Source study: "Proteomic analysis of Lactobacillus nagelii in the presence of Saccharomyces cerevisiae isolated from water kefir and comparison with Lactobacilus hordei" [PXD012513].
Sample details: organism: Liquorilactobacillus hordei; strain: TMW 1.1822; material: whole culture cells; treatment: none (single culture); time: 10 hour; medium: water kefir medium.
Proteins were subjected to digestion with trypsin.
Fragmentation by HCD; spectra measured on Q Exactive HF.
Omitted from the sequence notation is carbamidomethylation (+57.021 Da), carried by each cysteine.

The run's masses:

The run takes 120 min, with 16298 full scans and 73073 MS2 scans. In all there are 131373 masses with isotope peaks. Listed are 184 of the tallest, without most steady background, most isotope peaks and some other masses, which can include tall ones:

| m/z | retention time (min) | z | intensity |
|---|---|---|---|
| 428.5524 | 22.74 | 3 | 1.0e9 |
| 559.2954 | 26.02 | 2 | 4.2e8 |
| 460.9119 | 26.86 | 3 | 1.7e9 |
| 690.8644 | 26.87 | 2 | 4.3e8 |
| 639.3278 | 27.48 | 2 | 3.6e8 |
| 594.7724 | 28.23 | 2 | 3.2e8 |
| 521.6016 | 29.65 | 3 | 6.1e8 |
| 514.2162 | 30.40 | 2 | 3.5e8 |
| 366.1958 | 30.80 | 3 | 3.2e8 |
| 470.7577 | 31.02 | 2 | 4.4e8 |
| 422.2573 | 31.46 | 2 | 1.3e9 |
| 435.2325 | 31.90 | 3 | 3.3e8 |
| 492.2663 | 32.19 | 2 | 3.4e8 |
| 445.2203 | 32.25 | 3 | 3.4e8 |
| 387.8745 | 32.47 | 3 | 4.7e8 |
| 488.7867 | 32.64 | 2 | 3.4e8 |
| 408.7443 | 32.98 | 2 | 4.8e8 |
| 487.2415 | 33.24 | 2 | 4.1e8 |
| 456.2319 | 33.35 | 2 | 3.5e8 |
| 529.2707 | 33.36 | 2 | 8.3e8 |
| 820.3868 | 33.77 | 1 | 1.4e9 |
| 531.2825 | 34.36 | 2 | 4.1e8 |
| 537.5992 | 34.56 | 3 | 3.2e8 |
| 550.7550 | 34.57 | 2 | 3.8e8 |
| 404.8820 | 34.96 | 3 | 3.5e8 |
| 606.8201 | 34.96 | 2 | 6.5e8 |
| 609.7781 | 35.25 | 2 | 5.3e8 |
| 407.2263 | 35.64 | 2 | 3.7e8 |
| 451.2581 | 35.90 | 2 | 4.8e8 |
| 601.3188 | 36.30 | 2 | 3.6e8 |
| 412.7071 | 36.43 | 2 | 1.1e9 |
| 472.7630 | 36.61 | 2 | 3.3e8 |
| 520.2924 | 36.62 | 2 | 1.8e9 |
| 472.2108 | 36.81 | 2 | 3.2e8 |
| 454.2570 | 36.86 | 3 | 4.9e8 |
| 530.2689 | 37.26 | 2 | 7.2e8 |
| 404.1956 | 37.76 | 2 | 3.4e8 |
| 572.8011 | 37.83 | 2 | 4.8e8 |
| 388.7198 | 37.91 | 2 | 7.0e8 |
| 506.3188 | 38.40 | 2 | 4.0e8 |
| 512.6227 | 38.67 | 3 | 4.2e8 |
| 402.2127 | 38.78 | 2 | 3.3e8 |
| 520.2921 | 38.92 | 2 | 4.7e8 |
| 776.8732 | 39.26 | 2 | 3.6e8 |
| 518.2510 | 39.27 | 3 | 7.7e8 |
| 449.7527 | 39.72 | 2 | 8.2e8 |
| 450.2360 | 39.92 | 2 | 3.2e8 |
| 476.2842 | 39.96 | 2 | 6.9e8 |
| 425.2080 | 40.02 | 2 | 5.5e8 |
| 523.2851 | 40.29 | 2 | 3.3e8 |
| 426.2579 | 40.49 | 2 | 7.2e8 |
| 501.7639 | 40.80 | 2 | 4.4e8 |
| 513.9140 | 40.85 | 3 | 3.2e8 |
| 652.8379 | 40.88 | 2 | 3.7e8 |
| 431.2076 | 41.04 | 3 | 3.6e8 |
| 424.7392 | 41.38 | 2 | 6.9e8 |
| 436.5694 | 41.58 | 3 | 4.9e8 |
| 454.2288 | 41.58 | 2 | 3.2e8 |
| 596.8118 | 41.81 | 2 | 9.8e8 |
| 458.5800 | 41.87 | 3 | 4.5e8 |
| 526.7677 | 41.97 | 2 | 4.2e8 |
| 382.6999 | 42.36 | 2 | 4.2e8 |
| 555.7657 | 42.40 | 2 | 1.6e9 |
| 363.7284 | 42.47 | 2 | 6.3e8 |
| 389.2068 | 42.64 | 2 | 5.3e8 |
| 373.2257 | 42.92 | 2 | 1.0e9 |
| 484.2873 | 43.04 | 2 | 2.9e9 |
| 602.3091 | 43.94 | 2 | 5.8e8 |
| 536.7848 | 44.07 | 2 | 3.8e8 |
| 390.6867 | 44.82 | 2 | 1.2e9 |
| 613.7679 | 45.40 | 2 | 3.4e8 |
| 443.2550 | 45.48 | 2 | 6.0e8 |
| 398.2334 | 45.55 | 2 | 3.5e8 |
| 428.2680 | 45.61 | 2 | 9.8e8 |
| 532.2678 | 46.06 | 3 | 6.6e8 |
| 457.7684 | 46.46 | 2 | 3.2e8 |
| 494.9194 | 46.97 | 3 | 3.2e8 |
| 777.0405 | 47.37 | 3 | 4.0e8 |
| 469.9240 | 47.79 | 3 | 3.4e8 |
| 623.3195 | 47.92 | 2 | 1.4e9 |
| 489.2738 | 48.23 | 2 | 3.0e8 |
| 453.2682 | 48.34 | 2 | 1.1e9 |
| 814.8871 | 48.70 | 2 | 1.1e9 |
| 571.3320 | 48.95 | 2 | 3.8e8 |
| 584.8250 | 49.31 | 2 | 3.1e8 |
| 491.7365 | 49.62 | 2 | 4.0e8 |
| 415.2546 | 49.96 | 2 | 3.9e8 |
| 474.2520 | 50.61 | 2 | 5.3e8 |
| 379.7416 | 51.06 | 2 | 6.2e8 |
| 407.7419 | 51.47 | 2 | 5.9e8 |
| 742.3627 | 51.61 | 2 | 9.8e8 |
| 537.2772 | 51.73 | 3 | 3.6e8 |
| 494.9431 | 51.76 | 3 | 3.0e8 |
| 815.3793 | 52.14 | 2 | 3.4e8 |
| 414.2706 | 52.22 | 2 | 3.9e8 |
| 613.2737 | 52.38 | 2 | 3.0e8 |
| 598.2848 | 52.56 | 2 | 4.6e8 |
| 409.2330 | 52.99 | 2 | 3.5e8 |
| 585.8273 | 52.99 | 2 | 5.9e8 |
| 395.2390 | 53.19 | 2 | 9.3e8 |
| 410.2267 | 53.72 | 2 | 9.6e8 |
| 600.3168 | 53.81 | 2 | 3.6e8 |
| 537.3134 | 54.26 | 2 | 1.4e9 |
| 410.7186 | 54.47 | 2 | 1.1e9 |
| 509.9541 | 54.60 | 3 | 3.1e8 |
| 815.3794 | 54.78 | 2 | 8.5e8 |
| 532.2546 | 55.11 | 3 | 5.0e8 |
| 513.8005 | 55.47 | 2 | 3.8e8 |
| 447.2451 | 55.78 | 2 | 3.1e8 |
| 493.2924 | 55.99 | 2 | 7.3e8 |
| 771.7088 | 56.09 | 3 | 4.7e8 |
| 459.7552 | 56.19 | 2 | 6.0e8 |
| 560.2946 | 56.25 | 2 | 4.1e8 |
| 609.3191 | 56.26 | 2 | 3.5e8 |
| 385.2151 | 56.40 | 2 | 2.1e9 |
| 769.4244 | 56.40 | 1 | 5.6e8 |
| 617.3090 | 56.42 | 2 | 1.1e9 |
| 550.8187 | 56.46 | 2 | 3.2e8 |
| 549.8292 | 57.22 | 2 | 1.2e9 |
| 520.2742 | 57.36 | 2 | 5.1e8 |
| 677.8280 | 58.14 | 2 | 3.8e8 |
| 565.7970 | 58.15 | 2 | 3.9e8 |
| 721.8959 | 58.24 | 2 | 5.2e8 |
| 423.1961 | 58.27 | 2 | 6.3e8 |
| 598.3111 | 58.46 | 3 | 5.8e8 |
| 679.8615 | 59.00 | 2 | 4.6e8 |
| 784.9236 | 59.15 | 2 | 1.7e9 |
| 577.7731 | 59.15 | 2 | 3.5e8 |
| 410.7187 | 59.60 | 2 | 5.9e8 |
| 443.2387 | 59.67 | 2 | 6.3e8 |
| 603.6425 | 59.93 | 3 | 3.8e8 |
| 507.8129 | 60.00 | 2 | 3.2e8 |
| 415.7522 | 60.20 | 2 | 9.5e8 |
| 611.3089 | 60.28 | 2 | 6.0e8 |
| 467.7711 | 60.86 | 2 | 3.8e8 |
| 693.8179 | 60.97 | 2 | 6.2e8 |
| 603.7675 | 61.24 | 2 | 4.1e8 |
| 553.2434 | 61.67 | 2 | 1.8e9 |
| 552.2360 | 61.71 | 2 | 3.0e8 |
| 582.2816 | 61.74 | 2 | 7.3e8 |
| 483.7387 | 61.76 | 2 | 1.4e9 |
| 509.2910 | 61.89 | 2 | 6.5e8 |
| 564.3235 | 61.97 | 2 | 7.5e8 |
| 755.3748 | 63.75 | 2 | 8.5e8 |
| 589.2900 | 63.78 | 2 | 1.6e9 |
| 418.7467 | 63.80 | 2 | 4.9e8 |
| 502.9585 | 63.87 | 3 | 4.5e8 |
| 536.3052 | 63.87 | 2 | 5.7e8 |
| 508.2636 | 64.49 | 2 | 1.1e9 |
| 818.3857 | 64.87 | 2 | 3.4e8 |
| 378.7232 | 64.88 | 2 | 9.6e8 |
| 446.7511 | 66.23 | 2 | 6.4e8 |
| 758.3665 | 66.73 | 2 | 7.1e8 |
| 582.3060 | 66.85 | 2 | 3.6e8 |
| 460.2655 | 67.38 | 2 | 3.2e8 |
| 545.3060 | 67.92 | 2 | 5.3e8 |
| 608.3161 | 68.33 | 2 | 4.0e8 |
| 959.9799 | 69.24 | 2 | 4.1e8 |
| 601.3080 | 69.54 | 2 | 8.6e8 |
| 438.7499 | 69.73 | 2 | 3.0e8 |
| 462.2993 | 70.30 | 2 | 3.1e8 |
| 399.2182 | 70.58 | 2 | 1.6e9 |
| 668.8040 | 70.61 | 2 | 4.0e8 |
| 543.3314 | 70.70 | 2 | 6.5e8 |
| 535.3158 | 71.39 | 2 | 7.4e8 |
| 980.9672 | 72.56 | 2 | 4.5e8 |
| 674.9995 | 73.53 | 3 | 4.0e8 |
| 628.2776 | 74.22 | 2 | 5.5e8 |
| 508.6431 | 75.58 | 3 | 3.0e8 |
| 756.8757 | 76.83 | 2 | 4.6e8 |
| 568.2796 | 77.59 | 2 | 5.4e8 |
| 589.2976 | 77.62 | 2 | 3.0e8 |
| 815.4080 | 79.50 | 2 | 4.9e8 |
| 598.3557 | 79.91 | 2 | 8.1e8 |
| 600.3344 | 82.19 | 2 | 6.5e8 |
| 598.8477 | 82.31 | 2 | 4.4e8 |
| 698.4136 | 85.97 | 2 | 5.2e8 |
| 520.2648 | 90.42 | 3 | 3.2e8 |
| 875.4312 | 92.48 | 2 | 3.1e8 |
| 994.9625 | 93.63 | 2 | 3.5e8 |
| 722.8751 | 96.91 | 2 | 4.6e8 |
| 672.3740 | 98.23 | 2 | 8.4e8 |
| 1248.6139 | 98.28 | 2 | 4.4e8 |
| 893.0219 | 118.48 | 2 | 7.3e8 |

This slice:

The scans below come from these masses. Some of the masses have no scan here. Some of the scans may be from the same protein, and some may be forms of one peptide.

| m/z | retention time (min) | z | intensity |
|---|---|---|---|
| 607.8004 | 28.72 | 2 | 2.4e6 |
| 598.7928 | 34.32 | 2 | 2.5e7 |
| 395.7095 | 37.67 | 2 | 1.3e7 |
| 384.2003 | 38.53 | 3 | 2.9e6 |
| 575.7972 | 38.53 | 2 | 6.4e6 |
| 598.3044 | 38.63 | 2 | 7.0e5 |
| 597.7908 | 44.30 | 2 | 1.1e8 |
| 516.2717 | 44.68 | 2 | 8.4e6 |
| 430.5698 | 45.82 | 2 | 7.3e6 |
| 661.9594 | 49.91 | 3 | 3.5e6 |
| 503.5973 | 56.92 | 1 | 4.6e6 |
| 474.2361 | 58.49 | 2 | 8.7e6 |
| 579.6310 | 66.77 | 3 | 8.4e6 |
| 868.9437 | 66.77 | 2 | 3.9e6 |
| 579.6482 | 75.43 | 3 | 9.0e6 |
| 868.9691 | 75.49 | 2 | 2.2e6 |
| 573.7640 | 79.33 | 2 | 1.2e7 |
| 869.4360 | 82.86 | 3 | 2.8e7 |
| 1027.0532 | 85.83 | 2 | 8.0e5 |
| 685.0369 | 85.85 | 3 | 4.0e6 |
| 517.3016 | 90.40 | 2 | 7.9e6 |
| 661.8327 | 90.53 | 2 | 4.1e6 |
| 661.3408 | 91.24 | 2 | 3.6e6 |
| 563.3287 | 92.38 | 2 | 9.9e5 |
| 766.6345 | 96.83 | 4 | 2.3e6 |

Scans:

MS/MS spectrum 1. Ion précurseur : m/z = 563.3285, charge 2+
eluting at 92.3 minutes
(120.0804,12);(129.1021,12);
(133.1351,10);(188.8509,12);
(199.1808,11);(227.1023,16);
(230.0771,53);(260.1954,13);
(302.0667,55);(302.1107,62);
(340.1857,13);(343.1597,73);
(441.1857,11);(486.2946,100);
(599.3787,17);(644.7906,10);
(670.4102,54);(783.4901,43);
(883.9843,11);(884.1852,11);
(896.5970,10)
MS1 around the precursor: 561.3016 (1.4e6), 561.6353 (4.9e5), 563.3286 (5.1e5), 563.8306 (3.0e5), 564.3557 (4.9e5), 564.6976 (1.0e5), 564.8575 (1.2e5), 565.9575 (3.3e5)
Fragment assignments:
260.1954  y2
486.2946  y4
599.3787  y5
670.4102  y6
783.4901  y7
896.5970  y8
230.0771  b2
343.1597  b3
129.1021  y1-H2O
227.1023  internal-PE
340.1857  internal-IPE
Suggested sequence: NDLLAIPEIK
Confidence: near certain
Protein: Cation transporter (BSQ49_00590, A0A3S6QMK6, Liquorilactobacillus hordei)

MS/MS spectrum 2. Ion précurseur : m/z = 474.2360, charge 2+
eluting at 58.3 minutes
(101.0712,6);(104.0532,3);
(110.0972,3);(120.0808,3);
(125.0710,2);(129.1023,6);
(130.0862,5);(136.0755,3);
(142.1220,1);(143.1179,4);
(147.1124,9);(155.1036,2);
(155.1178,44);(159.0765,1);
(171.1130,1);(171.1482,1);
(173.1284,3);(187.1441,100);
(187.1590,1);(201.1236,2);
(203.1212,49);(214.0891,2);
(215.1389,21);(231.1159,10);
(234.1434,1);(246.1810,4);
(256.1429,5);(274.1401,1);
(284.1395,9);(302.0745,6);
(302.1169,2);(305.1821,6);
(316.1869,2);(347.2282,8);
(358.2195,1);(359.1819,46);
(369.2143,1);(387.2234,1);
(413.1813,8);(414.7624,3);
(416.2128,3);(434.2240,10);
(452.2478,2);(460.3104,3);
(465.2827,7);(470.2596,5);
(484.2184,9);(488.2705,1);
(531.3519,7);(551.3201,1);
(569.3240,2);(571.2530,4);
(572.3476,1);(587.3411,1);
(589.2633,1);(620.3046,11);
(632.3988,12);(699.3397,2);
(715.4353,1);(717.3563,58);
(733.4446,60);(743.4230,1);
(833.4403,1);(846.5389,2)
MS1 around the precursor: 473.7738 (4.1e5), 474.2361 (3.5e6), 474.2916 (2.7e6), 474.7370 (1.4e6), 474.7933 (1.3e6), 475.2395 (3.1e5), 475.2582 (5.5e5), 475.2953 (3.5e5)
Fragment assignments:
147.1124  y1
234.1434  y2
305.1821  y3
434.2240  y4
620.3046  y5
717.3563  y6
359.1819  y6++
231.1159  b2
129.1023  y1-H2O
130.0862  y1-NH3
416.2128  y4-H2O
699.3397  y6-H2O
203.1212  a2
413.1813  internal-PWE
484.2184  internal-PWEA
571.2530  internal-PWEAS
104.0532  imm. M
Suggested sequence: VMPWEASK
Confidence: near certain
Protein: Exonuclease SbcC (BSQ49_04560, A0A3Q8CBW7, Liquorilactobacillus hordei)
Probable co-eluting peptide: TLTTALTVK, 2+, precursor 474.29. Ions: b2 215.1389, y2 246.1810, b3 316.1869, y3 347.2282, y4 460.3104, b5 488.2705, y5 531.3519, y6 632.3988, y7 733.4446

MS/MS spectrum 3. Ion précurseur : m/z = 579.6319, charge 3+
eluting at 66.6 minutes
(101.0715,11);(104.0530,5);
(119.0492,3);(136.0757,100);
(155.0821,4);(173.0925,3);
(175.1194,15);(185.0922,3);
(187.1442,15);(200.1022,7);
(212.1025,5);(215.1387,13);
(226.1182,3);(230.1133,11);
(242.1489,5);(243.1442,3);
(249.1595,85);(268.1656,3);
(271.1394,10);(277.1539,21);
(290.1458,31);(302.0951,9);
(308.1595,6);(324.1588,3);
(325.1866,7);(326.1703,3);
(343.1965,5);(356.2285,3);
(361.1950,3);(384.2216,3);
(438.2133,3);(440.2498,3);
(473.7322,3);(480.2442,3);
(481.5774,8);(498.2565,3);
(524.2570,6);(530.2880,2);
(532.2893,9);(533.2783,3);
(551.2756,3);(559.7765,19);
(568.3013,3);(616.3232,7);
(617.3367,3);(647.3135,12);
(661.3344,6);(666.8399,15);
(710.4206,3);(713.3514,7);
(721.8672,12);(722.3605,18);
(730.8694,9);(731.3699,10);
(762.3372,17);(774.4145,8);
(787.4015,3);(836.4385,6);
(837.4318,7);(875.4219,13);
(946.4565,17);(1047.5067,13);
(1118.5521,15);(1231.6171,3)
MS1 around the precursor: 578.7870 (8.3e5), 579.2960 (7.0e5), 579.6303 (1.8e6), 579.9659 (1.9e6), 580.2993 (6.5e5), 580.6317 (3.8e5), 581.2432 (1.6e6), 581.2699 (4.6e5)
Fragment assignments:
175.1194  y1
290.1458  y2
647.3135  y5
324.1588  y5++
762.3372  y6
875.4219  y7
438.2133  y7++
946.4565  y8
473.7322  y8++
1047.5067  y9
524.2570  y9++
1118.5521  y10
559.7765  y10++
1231.6171  y11
616.3232  y11++
666.8399  y12++
730.8694  y13++
787.4015  y14++
277.1539  b2
721.8672  y13-H2O++
722.3605  y13-NH3++
249.1595  a2
155.0821  internal-AT-H2O
173.0925  internal-AT
187.1442  internal-TL-CO
212.1025  internal-QT-H2O
215.1387  internal-TL
230.1133  internal-QT
242.1489  internal-LQ
243.1442  internal-NK
325.1866  internal-LQT-H2O
343.1965  internal-LQT
101.0715  imm. Q
136.0757  imm. Y
731.3699  y13++ iso1
Suggested sequence: YLQTLATAIDNKDDR
Confidence: near certain
Protein: Exonuclease SbcC (BSQ49_04560, A0A3Q8CBW7, Liquorilactobacillus hordei)
Probable co-eluting peptide: AGAAILEPIM[Oxidation]R, 2+, precursor 579.32. Ions: b3 200.1022, b4 271.1394, b5 384.2216, y4 532.2893, y5 661.3344, y6 774.4145

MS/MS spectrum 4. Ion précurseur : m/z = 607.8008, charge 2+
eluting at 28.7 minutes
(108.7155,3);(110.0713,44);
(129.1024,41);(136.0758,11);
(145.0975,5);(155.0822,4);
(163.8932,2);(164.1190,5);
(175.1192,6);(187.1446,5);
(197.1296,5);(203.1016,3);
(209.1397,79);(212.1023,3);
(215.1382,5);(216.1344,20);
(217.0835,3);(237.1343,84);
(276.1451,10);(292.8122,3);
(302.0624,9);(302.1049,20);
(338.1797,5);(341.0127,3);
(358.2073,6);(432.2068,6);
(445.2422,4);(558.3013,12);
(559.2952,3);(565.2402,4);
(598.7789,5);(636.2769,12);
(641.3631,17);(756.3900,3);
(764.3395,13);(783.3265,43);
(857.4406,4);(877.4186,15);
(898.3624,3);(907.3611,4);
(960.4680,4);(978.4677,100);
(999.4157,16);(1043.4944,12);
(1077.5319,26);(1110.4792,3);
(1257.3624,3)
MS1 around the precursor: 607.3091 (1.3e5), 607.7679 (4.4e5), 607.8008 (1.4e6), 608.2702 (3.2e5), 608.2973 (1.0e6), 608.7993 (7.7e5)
Fragment assignments:
175.1192  y1
565.2402  y4
636.2769  y5
764.3395  y6
877.4186  y7
978.4677  y8
1077.5319  y9
237.1343  b2
338.1797  b3
209.1397  a2
187.1446  internal-TI-CO
197.1296  internal-TI-H2O
215.1382  internal-TI
110.0713  imm. H
Suggested sequence: HVTIQAECTR
Confidence: near certain
Protein: Cation transporter (BSQ49_00590, A0A3S6QMK6, Liquorilactobacillus hordei)

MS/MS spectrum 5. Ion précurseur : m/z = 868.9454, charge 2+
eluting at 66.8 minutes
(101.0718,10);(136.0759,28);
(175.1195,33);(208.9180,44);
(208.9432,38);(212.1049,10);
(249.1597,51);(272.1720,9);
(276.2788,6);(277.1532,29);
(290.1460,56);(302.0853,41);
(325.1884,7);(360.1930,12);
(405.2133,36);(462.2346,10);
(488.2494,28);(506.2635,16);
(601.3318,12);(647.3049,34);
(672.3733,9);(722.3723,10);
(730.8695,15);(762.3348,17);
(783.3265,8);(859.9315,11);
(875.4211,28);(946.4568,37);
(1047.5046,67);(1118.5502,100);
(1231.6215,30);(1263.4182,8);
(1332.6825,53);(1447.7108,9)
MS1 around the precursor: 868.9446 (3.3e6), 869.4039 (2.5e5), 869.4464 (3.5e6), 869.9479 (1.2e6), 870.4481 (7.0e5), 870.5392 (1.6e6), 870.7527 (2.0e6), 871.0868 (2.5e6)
The same neutral mass as scan 3, at another charge and at about the same time. Recurring here: that scan's y5, y6, y7, y8, y9, y10, y11 and y13++.
Fragment assignments:
175.1195  y1
290.1460  y2
647.3049  y5
762.3348  y6
875.4211  y7
946.4568  y8
1047.5046  y9
1118.5502  y10
1231.6215  y11
1332.6825  y12
730.8695  y13++
277.1532  b2
405.2133  b3
506.2635  b4
488.2494  b4-H2O
601.3318  b5-H2O
672.3733  b6-H2O
249.1597  a2
859.9315  prec-H2O++
101.0718  imm. Q
136.0759  imm. Y
Suggested sequence: YLQTLATAIDNKDDR
Confidence: near certain
Protein: Exonuclease SbcC (BSQ49_04560, A0A3Q8CBW7, Liquorilactobacillus hordei)

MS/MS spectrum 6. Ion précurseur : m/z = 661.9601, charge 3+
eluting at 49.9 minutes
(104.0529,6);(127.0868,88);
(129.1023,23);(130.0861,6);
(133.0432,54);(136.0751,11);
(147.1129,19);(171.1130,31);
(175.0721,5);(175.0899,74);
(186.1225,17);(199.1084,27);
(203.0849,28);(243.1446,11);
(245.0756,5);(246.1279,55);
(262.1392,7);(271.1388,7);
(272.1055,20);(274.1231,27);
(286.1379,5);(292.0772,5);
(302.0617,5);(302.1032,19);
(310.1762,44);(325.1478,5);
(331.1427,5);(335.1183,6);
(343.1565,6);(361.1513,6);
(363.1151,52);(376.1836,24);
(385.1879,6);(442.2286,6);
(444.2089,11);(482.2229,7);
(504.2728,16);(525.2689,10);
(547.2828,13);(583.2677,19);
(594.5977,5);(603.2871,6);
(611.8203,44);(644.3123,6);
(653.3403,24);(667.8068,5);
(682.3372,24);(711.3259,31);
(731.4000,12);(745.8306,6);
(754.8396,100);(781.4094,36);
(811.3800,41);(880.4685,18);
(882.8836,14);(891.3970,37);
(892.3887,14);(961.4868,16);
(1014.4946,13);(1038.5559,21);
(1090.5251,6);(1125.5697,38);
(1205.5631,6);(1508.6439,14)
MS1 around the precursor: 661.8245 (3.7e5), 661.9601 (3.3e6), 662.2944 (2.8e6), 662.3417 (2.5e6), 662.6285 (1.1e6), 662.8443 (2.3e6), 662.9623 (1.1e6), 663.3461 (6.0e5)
Fragment assignments:
147.1129  y1
262.1392  y2
376.1836  y3
504.2728  y4
731.4000  y6
961.4868  y8
1090.5251  y9
1205.5631  y10
603.2871  y10++
667.8068  y11++
711.3259  y12++
754.8396  y13++
811.3800  y14++
891.3970  y15++
594.5977  y15+++
203.0849  b2
363.1151  b3
129.1023  y1-H2O
130.0861  y1-NH3
745.8306  y13-H2O++
882.8836  y15-NH3++
175.0899  a2
335.1183  a3
175.0721  internal-SS
243.1446  internal-KN
245.0756  internal-ED
246.1279  internal-CL-CO
274.1231  internal-CL
292.0772  internal-MC
361.1513  internal-CLS
104.0529  imm. M
133.0432  imm. C(cam)
Suggested sequence: AMCLSSEDETENLKNDK
Confidence: near certain
Protein: Cation transporter (BSQ49_00590, A0A3S6QMK6, Liquorilactobacillus hordei)

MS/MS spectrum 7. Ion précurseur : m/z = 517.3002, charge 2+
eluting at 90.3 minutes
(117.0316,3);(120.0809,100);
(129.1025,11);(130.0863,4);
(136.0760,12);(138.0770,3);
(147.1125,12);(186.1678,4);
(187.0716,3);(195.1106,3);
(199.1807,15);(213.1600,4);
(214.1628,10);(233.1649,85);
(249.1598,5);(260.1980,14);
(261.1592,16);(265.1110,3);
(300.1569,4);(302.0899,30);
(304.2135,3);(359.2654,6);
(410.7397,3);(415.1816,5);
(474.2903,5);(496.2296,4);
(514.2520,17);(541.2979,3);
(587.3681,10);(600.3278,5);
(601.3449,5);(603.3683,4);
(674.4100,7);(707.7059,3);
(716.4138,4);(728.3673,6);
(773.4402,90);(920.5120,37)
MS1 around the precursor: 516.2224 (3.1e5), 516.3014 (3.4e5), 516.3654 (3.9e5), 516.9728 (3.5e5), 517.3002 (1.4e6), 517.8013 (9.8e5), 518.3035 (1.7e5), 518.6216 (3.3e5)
Fragment assignments:
147.1125  y1
260.1980  y2
359.2654  y3
474.2903  y4
587.3681  y5
716.4138  y6
773.4402  y7
920.5120  y8
261.1592  b2
129.1025  y1-H2O
130.0863  y1-NH3
233.1649  a2
187.0716  internal-GE
213.1600  internal-VI
300.1569  internal-GEL
415.1816  internal-GELD
120.0809  imm. F
Suggested sequence: LFGELDVIK
Confidence: near certain
Protein: Exonuclease SbcC (BSQ49_04560, A0A3Q8CBW7, Liquorilactobacillus hordei)

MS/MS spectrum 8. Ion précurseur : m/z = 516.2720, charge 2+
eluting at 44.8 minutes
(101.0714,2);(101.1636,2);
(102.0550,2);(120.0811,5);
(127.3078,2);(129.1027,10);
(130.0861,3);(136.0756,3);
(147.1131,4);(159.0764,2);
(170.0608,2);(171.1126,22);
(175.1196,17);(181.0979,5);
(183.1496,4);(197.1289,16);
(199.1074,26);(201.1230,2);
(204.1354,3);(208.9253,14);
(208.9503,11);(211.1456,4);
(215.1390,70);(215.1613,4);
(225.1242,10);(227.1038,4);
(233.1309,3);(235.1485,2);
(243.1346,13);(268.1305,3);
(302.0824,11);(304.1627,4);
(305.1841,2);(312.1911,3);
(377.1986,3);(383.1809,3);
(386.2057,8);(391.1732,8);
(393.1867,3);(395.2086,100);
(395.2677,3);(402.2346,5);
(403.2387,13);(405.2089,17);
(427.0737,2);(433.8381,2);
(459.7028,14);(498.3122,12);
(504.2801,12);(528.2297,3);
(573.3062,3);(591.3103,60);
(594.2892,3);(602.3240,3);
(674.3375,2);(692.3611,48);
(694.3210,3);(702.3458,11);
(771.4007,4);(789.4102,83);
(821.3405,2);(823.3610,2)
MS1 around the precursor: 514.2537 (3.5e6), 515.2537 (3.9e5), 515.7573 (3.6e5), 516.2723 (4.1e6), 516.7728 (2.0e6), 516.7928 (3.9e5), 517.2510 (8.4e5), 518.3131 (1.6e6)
Fragment assignments:
175.1196  y1
304.1627  y2
405.2089  y3
504.2801  y4
591.3103  y5
692.3611  y6
789.4102  y7
395.2086  y7++
243.1346  b2
573.3062  y5-H2O
771.4007  y7-H2O
386.2057  y7-H2O++
225.1242  b2-H2O
102.0550  a1
215.1390  a2
312.1911  a3
171.1126  internal-PT-CO
181.0979  internal-PT-H2O
183.1496  internal-LP-CO
199.1074  internal-PT
201.1230  internal-VT
211.1456  internal-LP
Suggested sequence: ELPTSVTER
Confidence: near certain
Protein: Guanine permease (BSQ49_10695, A0A3Q8CTJ0, Liquorilactobacillus hordei)

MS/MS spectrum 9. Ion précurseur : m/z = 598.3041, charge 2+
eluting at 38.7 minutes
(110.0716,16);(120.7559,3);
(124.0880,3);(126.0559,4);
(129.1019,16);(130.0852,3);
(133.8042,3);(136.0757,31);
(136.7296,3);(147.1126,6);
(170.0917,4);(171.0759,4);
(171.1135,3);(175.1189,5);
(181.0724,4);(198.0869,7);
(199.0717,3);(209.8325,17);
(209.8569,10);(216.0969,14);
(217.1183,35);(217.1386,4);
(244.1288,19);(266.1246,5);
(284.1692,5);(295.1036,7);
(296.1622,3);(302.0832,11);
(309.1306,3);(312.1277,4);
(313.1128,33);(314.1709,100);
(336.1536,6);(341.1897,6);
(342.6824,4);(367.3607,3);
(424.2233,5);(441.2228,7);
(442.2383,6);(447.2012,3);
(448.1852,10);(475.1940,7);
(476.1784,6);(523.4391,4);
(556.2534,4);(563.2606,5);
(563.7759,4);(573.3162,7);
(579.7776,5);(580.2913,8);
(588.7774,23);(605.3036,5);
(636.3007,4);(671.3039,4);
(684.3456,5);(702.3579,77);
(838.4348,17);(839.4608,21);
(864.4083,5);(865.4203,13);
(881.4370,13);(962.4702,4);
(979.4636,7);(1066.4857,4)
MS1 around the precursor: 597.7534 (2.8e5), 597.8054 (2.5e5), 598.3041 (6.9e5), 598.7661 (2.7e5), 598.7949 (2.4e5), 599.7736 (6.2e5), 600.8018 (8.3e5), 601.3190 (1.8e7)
Fragment assignments: none made
Suggested sequence: no reliable match

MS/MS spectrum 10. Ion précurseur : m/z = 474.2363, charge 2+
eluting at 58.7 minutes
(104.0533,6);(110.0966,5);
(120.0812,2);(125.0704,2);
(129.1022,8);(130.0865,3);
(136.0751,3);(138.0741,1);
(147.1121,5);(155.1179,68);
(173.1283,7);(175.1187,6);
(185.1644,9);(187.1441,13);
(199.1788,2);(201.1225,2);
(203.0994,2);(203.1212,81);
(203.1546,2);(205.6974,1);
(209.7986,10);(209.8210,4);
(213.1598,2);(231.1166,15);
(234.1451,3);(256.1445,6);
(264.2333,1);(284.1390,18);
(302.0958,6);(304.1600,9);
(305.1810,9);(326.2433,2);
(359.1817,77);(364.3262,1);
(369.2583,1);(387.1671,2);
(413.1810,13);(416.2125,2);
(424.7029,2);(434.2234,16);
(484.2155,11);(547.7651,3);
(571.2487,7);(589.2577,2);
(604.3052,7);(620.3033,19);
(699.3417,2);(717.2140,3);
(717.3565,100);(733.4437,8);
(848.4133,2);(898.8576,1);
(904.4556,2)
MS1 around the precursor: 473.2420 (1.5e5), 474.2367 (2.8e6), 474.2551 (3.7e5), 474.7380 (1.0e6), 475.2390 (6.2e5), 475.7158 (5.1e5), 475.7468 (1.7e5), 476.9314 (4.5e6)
Same precursor as scan 2 and at about the same time. Recurring here: scan 2's b2, y1, y2, y3, y4, y5, y6 and y6++.
Fragment assignments:
147.1121  y1
234.1451  y2
305.1810  y3
434.2234  y4
620.3033  y5
717.3565  y6
359.1817  y6++
424.7029  y7++
231.1166  b2
129.1022  y1-H2O
130.0865  y1-NH3
416.2125  y4-H2O
699.3417  y6-H2O
203.1212  a2
256.1445  internal-PW-CO
284.1390  internal-PW
387.1671  internal-WEA
413.1810  internal-PWE
484.2155  internal-PWEA
571.2487  internal-PWEAS
104.0533  imm. M
Suggested sequence: VMPWEASK
Confidence: near certain
Protein: Exonuclease SbcC (BSQ49_04560, A0A3Q8CBW7, Liquorilactobacillus hordei)

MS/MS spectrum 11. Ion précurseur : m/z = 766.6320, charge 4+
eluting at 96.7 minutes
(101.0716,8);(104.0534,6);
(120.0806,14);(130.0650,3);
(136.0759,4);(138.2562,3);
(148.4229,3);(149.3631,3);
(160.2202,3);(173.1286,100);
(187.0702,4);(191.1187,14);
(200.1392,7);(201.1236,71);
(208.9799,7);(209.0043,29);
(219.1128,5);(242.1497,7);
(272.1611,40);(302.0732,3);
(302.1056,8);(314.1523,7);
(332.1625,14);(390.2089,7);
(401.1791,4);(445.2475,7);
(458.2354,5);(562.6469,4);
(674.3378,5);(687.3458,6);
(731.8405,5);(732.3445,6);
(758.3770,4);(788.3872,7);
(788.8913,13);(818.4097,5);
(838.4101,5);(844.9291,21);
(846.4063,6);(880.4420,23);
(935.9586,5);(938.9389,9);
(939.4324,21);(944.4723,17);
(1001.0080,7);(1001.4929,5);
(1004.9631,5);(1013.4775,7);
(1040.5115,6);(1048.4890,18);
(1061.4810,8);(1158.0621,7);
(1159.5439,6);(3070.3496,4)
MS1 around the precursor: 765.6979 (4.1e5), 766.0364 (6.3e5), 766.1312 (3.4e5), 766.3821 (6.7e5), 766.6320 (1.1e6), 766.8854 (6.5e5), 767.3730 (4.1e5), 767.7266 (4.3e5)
Fragment assignments:
674.3378  y11++
731.8405  y12++
788.3872  y13++
844.9291  y14++
880.4420  y15++
944.4723  y16++
1001.0080  y17++
1158.0621  y20++
201.1236  b2
332.1625  b3
445.2475  b4
818.4097  b8
1061.4810  b10
458.2354  y7-H2O++
935.9586  y16-NH3++
314.1523  b3-H2O
173.1286  a2
187.0702  internal-AD
242.1497  internal-QL
401.1791  internal-RDE
101.0716  imm. Q
104.0534  imm. M
732.3445  y12++ iso1
788.8913  y13++ iso1
Suggested sequence: ISMLSSQADQLQALIDSQAQRDEEKEK as its M+2 isotope
Confidence: very likely
Protein: Exonuclease SbcC (BSQ49_04560, A0A3Q8CBW7, Liquorilactobacillus hordei)

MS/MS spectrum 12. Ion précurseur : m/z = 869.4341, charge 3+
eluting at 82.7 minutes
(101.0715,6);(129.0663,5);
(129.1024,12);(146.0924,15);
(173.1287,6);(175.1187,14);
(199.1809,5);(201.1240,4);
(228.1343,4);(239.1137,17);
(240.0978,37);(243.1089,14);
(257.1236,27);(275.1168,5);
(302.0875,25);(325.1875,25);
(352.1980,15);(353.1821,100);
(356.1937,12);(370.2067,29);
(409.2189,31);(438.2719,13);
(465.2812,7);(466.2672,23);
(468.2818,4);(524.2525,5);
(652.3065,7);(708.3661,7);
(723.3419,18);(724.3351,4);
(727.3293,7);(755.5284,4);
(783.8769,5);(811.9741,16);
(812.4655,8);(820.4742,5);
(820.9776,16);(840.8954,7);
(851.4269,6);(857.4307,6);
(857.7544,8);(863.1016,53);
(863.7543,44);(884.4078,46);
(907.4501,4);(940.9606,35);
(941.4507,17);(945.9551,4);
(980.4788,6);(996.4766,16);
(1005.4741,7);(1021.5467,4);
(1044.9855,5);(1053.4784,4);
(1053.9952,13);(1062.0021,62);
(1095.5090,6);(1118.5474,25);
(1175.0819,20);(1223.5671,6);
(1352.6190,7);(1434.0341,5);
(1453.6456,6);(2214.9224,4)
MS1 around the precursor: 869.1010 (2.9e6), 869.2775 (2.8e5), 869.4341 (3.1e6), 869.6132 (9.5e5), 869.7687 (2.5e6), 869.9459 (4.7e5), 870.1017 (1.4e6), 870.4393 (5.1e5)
Fragment assignments:
175.1187  y1
409.2189  y3
524.2525  y4
652.3065  y5
723.3419  y6
851.4269  y7
980.4788  y8
1095.5090  y9
1223.5671  y10
1352.6190  y11
1453.6456  y12
727.3293  y12++
783.8769  y13++
840.8954  y14++
884.4078  y15++
940.9606  y16++
1062.0021  y18++
1118.5474  y19++
1175.0819  y20++
257.1236  b2
370.2067  b3
996.4766  y17-NH3++
1053.4784  y18-NH3++
239.1137  b2-H2O
240.0978  b2-NH3
352.1980  b3-H2O
353.1821  b3-NH3
465.2812  b4-H2O
466.2672  b4-NH3
708.3661  b6-NH3
820.4742  b7-H2O
1021.5467  b9-H2O
101.0715  a1
863.1016  prec-H2O+++
173.1287  internal-LS-CO
201.1240  internal-LS
228.1343  internal-IN
243.1089  internal-NQ
356.1937  internal-INQ
Suggested sequence: QQLINQLSNLTEQDEKAQDAYR as its M+1 isotope
Confidence: near certain
Protein: Exonuclease SbcC (BSQ49_04560, A0A3Q8CBW7, Liquorilactobacillus hordei)

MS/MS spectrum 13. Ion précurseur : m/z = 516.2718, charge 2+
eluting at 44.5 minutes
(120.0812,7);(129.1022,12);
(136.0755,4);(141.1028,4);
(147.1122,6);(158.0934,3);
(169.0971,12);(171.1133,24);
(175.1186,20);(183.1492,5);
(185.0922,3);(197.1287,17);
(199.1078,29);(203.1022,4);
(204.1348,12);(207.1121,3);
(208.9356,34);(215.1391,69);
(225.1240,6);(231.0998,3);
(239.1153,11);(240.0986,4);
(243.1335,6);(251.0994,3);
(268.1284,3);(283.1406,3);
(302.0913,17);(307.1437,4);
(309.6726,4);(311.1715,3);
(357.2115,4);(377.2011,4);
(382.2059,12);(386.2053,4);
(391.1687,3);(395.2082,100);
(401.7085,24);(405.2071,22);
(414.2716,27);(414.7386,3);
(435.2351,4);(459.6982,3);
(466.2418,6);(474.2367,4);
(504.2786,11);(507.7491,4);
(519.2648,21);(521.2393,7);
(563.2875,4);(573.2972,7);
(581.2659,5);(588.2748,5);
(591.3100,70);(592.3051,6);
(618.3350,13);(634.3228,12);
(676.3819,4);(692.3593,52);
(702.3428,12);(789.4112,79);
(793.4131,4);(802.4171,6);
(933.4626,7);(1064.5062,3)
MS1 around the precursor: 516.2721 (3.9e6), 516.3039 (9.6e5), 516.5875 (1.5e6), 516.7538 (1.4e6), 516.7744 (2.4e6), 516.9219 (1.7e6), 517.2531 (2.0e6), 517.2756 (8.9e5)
Same precursor as scan 8 and at about the same time. The peaks in common include that scan's b2, y1, y3, y4, y5, y6, y7 and y7++.
Fragment assignments:
175.1186  y1
405.2071  y3
504.2786  y4
591.3100  y5
692.3593  y6
789.4112  y7
395.2082  y7++
243.1335  b2
158.0934  y1-NH3
573.2972  y5-H2O
386.2053  y7-H2O++
225.1240  b2-H2O
215.1391  a2
171.1133  internal-PT-CO
199.1078  internal-PT
203.1022  internal-TE-CO
231.0998  internal-TE
Suggested sequence: ELPTSVTER
Confidence: near certain
Protein: Guanine permease (BSQ49_10695, A0A3Q8CTJ0, Liquorilactobacillus hordei)

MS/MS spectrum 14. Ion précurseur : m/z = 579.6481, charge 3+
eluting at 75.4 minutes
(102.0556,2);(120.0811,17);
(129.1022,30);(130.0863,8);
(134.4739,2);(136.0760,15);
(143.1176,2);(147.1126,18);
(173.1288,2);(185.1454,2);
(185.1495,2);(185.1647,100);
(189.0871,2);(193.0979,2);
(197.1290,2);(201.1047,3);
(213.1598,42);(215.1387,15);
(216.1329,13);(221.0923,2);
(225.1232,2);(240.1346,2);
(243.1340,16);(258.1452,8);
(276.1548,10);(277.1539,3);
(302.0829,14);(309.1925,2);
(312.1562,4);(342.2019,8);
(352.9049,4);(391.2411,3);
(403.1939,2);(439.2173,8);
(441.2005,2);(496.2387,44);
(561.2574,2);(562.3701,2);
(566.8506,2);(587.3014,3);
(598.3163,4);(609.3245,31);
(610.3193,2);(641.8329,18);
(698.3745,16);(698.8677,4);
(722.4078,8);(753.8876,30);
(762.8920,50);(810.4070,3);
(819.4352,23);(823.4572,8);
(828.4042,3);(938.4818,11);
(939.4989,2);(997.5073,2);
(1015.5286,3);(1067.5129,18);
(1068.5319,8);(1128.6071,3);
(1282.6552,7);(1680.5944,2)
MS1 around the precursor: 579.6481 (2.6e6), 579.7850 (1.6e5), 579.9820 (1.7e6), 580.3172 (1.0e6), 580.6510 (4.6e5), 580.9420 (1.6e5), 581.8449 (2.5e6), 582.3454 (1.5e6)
Fragment assignments:
147.1126  y1
276.1548  y2
439.2173  y3
496.2387  y4
609.3245  y5
722.4078  y6
823.4572  y7
938.4818  y8
1067.5129  y9
598.3163  y10++
1282.6552  y11
641.8329  y11++
698.3745  y12++
762.8920  y13++
819.4352  y14++
213.1598  b2
342.2019  b3
1015.5286  b9
1128.6071  b10
129.1022  y1-H2O
130.0863  y1-NH3
258.1452  y2-H2O
753.8876  y13-H2O++
185.1647  a2
193.0979  internal-GY-CO
197.1290  internal-TL-H2O
215.1387  internal-TL
216.1329  internal-SK
221.0923  internal-GY
225.1232  internal-LE-H2O
243.1340  internal-LE
102.0556  imm. E
136.0760  imm. Y
Suggested sequence: VLELSKEDTLIGYEK
Confidence: near certain
Protein: Exonuclease SbcC (BSQ49_04560, A0A3Q8CBW7, Liquorilactobacillus hordei)

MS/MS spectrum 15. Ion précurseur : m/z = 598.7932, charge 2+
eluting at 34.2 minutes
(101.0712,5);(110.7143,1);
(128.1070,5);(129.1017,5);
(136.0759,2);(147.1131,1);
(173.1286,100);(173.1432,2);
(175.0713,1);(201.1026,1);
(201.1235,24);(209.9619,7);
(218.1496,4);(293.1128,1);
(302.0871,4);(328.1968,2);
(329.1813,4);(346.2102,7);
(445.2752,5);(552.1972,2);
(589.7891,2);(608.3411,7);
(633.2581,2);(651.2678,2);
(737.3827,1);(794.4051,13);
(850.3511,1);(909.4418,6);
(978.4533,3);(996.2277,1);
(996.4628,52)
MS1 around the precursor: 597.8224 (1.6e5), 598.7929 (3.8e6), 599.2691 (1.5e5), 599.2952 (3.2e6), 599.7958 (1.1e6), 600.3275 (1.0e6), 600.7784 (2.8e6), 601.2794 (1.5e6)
Fragment assignments:
147.1131  y1
218.1496  y2
346.2102  y3
445.2752  y4
608.3411  y5
737.3827  y6
794.4051  y7
996.4628  y9
201.1235  b2
129.1017  y1-H2O
328.1968  y3-H2O
329.1813  y3-NH3
978.4533  y9-H2O
173.1286  a2
589.7891  prec-H2O++
293.1128  internal-EY
101.0712  imm. Q
136.0759  imm. Y
Suggested sequence: TVSDGEYVQAK
Confidence: near certain
Protein: Exonuclease SbcC (BSQ49_04560, A0A3Q8CBW7, Liquorilactobacillus hordei)

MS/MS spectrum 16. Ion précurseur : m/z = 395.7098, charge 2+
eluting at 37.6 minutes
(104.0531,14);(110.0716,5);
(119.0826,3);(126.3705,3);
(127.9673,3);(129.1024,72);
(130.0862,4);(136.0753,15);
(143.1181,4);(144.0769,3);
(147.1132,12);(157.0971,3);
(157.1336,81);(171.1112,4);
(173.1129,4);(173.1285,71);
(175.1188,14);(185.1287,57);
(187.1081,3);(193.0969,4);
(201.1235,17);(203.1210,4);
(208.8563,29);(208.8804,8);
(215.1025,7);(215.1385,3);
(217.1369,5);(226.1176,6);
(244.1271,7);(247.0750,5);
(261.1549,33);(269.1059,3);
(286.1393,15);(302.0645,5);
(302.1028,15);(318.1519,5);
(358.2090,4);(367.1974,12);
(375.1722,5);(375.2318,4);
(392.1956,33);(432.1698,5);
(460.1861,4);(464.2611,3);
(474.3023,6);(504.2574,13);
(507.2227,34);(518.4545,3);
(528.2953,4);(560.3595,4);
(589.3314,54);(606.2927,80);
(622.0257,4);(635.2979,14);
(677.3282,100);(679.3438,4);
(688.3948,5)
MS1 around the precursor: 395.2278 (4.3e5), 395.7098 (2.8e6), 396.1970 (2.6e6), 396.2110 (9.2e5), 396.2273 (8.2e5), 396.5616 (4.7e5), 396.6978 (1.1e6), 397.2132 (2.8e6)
Fragment assignments:
147.1132  y1
261.1549  y2
392.1956  y3
507.2227  y4
606.2927  y5
677.3282  y6
185.1287  b2
129.1024  y1-H2O
130.0862  y1-NH3
244.1271  y2-NH3
375.1722  y3-NH3
157.1336  a2
143.1181  internal-AV-CO
171.1112  internal-AV
187.1081  internal-VD-CO
215.1025  internal-VD
247.0750  internal-DM
286.1393  internal-AVD
460.1861  internal-VDMN
104.0531  imm. M
Suggested sequence: IAVDMNK
Confidence: near certain
Protein: Guanine permease (BSQ49_10695, A0A3Q8CTJ0, Liquorilactobacillus hordei)

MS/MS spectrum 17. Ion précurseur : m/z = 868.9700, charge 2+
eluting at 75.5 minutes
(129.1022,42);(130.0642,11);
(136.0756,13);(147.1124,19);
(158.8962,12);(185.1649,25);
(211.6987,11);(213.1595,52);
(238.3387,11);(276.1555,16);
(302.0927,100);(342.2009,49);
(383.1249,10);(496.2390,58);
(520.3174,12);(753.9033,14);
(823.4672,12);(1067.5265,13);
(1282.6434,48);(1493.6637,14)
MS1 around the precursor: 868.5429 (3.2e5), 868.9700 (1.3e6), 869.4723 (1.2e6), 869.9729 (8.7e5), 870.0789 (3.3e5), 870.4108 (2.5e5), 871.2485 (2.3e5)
Same neutral mass as scan 14, at another charge and at about the same time. Recurring here: scan 14's b2, b3, y1, y2, y4, y7, y9 and y11.
Fragment assignments:
147.1124  y1
276.1555  y2
496.2390  y4
823.4672  y7
1067.5265  y9
1282.6434  y11
213.1595  b2
342.2009  b3
129.1022  y1-H2O
185.1649  a2
136.0756  imm. Y
Suggested sequence: VLELSKEDTLIGYEK
Confidence: near certain
Protein: Exonuclease SbcC (BSQ49_04560, A0A3Q8CBW7, Liquorilactobacillus hordei)

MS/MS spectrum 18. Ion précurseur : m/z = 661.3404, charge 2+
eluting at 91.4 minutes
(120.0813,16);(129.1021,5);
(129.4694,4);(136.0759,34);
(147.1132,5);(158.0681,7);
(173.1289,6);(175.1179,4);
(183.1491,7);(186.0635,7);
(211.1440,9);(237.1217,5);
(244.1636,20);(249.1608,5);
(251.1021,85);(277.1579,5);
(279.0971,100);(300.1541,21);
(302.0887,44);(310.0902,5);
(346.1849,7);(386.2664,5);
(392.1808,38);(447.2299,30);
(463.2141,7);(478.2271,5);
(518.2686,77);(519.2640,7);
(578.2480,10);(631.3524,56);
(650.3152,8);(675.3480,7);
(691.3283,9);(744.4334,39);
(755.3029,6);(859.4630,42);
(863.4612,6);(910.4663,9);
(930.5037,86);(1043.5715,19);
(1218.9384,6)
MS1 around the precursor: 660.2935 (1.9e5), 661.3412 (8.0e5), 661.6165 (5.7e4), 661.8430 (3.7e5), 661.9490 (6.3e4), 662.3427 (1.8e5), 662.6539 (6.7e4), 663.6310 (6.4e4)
Fragment assignments:
175.1179  y1
346.1849  y3
447.2299  y4
518.2686  y5
631.3524  y6
744.4334  y7
859.4630  y8
930.5037  y9
1043.5715  y10
279.0971  b2
392.1808  b3
463.2141  b4
578.2480  b5
691.3283  b6
251.1021  a2
300.1541  internal-IAD
136.0759  imm. Y
Suggested sequence: DYIADLIATNGR
Confidence: near certain
Protein: Exonuclease SbcC (BSQ49_04560, A0A3Q8CBW7, Liquorilactobacillus hordei)

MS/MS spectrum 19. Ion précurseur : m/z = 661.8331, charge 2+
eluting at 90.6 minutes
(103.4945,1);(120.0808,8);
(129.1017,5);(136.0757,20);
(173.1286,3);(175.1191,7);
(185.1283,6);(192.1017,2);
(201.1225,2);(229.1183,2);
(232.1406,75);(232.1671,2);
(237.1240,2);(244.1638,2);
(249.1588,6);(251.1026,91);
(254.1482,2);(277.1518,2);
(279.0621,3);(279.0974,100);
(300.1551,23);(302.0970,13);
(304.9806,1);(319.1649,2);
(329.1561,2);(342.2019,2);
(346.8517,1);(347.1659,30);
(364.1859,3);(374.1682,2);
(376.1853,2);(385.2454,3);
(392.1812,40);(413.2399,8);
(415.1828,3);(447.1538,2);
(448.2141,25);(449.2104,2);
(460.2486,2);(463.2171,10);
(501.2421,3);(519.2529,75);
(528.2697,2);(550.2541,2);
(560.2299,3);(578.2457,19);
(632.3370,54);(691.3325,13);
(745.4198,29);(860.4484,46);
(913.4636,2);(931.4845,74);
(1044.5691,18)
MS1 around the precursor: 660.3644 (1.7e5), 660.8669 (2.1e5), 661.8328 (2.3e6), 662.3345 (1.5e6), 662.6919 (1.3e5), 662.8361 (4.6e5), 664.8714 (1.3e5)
Relative to scan 18, this peptide measures about 0.99 Da heavier. Recurring here: that scan's b2, b3, b4, b5, b6 and y1. Shifted by that mass: scan 18's y3 to 347.1659, y4 to 448.2141, y5 to 519.2529, y6 to 632.3370, y7 to 745.4198.
Fragment assignments:
175.1191  y1
232.1406  y2
347.1659  y3
448.2141  y4
519.2529  y5
632.3370  y6
745.4198  y7
860.4484  y8
931.4845  y9
1044.5691  y10
279.0974  b2
392.1812  b3
463.2171  b4
578.2457  b5
691.3325  b6
329.1561  y3-H2O
501.2421  y5-H2O
374.1682  b3-H2O
560.2299  b5-H2O
251.1026  a2
364.1859  a3
550.2541  a5
185.1283  internal-IA
201.1225  internal-DL-CO
229.1183  internal-DL
300.1551  internal-IAD
342.2019  internal-DLI
413.2399  internal-IADL
136.0757  imm. Y
Suggested sequence: DYIADLIATN[Deamidated]GR
Confidence: near certain
Protein: Exonuclease SbcC (BSQ49_04560, A0A3Q8CBW7, Liquorilactobacillus hordei)

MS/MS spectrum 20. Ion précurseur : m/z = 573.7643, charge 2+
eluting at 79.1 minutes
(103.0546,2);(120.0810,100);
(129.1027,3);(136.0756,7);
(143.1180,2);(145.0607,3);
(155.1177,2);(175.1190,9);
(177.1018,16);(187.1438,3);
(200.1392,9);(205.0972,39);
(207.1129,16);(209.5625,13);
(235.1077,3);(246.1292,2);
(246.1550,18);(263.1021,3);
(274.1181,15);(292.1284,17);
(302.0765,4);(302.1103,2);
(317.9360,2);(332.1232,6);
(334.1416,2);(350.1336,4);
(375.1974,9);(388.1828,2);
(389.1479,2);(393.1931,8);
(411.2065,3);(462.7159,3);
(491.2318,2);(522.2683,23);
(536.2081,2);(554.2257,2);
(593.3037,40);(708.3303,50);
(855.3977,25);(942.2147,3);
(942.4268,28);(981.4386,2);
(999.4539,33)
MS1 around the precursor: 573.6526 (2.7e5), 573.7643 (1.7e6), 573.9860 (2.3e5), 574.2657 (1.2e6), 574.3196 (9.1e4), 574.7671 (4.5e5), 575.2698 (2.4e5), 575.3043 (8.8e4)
Fragment assignments:
175.1190  y1
246.1550  y2
375.1974  y3
522.2683  y4
593.3037  y5
708.3303  y6
855.3977  y7
942.4268  y8
999.4539  y9
205.0972  b2
292.1284  b3
554.2257  b5
462.7159  y8-H2O++
981.4386  y9-H2O
274.1181  b3-H2O
536.2081  b5-H2O
177.1018  a2
145.0607  internal-GS
207.1129  internal-SF-CO
235.1077  internal-SF
263.1021  internal-FD
332.1232  internal-SFD-H2O
334.1416  internal-FDA
350.1336  internal-SFD
120.0810  imm. F
Suggested sequence: FGSFDAFEAR
Confidence: near certain
Protein: Exonuclease SbcC (BSQ49_04560, A0A3Q8CBW7, Liquorilactobacillus hordei)

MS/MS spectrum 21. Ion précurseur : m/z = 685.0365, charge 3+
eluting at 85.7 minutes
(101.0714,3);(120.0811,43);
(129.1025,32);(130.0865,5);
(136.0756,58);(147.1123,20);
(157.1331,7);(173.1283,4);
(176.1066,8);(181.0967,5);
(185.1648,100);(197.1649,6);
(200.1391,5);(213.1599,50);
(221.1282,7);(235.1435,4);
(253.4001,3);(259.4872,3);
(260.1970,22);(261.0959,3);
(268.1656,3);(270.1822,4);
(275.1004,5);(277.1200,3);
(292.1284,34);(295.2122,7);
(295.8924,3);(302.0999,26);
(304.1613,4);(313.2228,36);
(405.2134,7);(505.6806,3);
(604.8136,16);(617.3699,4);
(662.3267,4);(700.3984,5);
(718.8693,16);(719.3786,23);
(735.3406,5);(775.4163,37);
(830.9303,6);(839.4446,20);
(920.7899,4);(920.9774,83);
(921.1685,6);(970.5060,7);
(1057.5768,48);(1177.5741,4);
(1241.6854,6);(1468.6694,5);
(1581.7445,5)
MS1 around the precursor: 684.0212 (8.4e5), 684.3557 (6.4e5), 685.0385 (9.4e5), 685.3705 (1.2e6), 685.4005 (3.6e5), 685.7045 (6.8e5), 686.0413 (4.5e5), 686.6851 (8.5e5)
Fragment assignments:
147.1123  y1
260.1970  y2
604.8136  y10++
662.3267  y11++
718.8693  y12++
775.4163  y13++
839.4446  y14++
920.9774  y15++
970.5060  y16++
213.1599  b2
617.3699  b5
129.1025  y1-H2O
130.0865  y1-NH3
700.3984  y6-NH3
830.9303  y14-NH3++
185.1648  a2
292.1284  internal-YQ
405.2134  internal-YQL
101.0714  imm. Q
136.0756  imm. Y
Suggested sequence: LVYQLIDGDRYSEQIIK
Confidence: near certain
Protein: Exonuclease SbcC (BSQ49_04560, A0A3Q8CBW7, Liquorilactobacillus hordei)

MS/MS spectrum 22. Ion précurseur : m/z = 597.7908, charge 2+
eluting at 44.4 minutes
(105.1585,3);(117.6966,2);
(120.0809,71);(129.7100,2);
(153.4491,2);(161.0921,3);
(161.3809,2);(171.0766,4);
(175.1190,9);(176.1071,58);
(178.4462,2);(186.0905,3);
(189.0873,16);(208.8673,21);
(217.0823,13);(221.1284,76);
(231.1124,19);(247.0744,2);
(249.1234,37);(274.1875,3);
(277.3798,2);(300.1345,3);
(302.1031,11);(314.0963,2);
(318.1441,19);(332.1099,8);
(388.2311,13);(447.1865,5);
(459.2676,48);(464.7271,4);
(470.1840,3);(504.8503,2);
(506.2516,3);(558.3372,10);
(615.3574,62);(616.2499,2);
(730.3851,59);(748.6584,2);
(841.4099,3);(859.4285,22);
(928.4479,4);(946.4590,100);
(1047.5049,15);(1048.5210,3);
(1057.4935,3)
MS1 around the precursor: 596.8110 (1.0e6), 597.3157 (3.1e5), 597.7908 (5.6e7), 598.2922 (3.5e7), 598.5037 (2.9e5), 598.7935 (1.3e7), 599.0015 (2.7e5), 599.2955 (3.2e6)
Fragment assignments:
859.4285  y6
946.4590  y7
1047.5049  y8
249.1234  b2
841.4099  y6-H2O
928.4479  y7-H2O
464.7271  y7-H2O++
231.1124  b2-H2O
318.1441  b3-H2O
221.1284  a2
161.0921  internal-TS-CO
171.0766  internal-TS-H2O
189.0873  internal-TS
120.0809  imm. F
Suggested sequence: FTSTYYREK
Confidence: toss-up
Protein: HTH lacI-type domain-containing protein (BSQ50_09470, A0A3Q8CMS9, Liquorilactobacillus nagelii), if the peptide is right

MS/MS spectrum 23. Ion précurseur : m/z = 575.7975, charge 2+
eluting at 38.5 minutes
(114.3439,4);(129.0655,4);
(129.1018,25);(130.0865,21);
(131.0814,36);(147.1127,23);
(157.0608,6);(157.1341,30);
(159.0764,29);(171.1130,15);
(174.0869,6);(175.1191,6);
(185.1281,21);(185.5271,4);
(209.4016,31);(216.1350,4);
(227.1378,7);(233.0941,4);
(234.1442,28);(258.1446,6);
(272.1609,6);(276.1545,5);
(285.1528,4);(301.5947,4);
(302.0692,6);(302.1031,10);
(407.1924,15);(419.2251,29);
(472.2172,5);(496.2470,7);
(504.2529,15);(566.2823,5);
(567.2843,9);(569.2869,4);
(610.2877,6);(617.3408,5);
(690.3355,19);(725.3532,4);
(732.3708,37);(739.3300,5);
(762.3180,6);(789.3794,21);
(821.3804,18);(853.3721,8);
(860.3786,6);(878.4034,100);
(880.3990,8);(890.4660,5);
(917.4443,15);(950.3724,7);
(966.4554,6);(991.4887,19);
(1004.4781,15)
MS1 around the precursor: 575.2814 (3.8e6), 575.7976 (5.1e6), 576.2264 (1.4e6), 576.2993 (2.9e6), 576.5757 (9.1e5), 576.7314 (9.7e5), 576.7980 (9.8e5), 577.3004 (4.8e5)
Fragment assignments:
147.1127  y1
234.1442  y2
419.2251  y4
504.2529  b4
617.3408  b5
732.3708  b6
789.3794  b7
917.4443  b8
1004.4781  b9
129.1018  y1-H2O
130.0865  y1-NH3
216.1350  y2-H2O
567.2843  prec-NH3++
Suggested sequence: RAFELDGQSK
Confidence: near certain
Protein: Exonuclease SbcC (BSQ49_04560, A0A3Q8CBW7, Liquorilactobacillus hordei)
Probable co-eluting peptide: SAIGSNNVMEK, 2+, precursor 575.28. Ions: b2 159.0764, b3 272.1609, y2 276.1545, y3 407.1924, y7 821.3804, y8 878.4034, y9 991.4887

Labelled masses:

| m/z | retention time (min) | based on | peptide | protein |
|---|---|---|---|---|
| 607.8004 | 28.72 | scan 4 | HVTIQAECTR | Cation transporter (A0A3S6QMK6) |
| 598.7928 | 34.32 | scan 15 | TVSDGEYVQAK | Exonuclease SbcC (A0A3Q8CBW7) |
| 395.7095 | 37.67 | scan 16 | IAVDMNK | Guanine permease (A0A3Q8CTJ0) |
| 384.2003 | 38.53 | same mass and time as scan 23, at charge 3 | RAFELDGQSK | Exonuclease SbcC (A0A3Q8CBW7) |
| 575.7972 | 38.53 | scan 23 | RAFELDGQSK | Exonuclease SbcC (A0A3Q8CBW7) |
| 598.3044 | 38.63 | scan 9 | no label | - |
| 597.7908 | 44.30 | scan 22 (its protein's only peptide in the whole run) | FTSTYYREK (only a guess) | HTH lacI-type domain-containing protein (A0A3Q8CMS9), if the peptide is right (rests on one peptide) |
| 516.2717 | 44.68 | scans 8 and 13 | ELPTSVTER | Guanine permease (A0A3Q8CTJ0) |
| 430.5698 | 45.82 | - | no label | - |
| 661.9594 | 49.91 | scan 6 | AMCLSSEDETENLKNDK | Cation transporter (A0A3S6QMK6) |
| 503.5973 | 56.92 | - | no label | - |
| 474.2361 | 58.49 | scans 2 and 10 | VMPWEASK | Exonuclease SbcC (A0A3Q8CBW7) |
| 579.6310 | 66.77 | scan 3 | YLQTLATAIDNKDDR | Exonuclease SbcC (A0A3Q8CBW7) |
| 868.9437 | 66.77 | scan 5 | YLQTLATAIDNKDDR | Exonuclease SbcC (A0A3Q8CBW7) |
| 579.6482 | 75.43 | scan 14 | VLELSKEDTLIGYEK | Exonuclease SbcC (A0A3Q8CBW7) |
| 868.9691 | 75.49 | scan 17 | VLELSKEDTLIGYEK | Exonuclease SbcC (A0A3Q8CBW7) |
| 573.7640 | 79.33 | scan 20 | FGSFDAFEAR | Exonuclease SbcC (A0A3Q8CBW7) |
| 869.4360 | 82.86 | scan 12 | QQLINQLSNLTEQDEKAQDAYR as its M+1 isotope | Exonuclease SbcC (A0A3Q8CBW7) |
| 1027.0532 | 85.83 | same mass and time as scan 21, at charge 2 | LVYQLIDGDRYSEQIIK | Exonuclease SbcC (A0A3Q8CBW7) |
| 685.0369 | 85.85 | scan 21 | LVYQLIDGDRYSEQIIK | Exonuclease SbcC (A0A3Q8CBW7) |
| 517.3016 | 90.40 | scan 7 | LFGELDVIK | Exonuclease SbcC (A0A3Q8CBW7) |
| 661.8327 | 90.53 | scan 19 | DYIADLIATN[Deamidated]GR | Exonuclease SbcC (A0A3Q8CBW7) |
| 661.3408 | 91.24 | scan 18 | DYIADLIATNGR | Exonuclease SbcC (A0A3Q8CBW7) |
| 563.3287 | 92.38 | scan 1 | NDLLAIPEIK | Cation transporter (A0A3S6QMK6) |
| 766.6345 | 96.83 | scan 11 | ISMLSSQADQLQALIDSQAQRDEEKEK as its M+2 isotope | Exonuclease SbcC (A0A3Q8CBW7) |

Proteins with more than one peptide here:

- Scans 1, 4 and 6: 3 peptides of Cation transporter (BSQ49_00590, A0A3S6QMK6, Liquorilactobacillus hordei). These scans cover residues 215-224, 274-283 and 288-304 of its 304 residues.
- Scans 2, 3, 5, 7, 10, 11, 12, 14, 15, 17, 18, 19, 20, 21 and 23: 11 peptides of Exonuclease SbcC (BSQ49_04560, A0A3Q8CBW7, Liquorilactobacillus hordei). These scans cover residues 8-18, 31-62, 124-132, 147-156, 163-189, 202-209, 215-236, 245-259, 266-275 and 282-293 of its 298 residues.
- Scans 8, 13 and 16: 2 peptides of Guanine permease (BSQ49_10695, A0A3Q8CTJ0, Liquorilactobacillus hordei). These scans cover residues 120-126 and 174-182 of its 359 residues.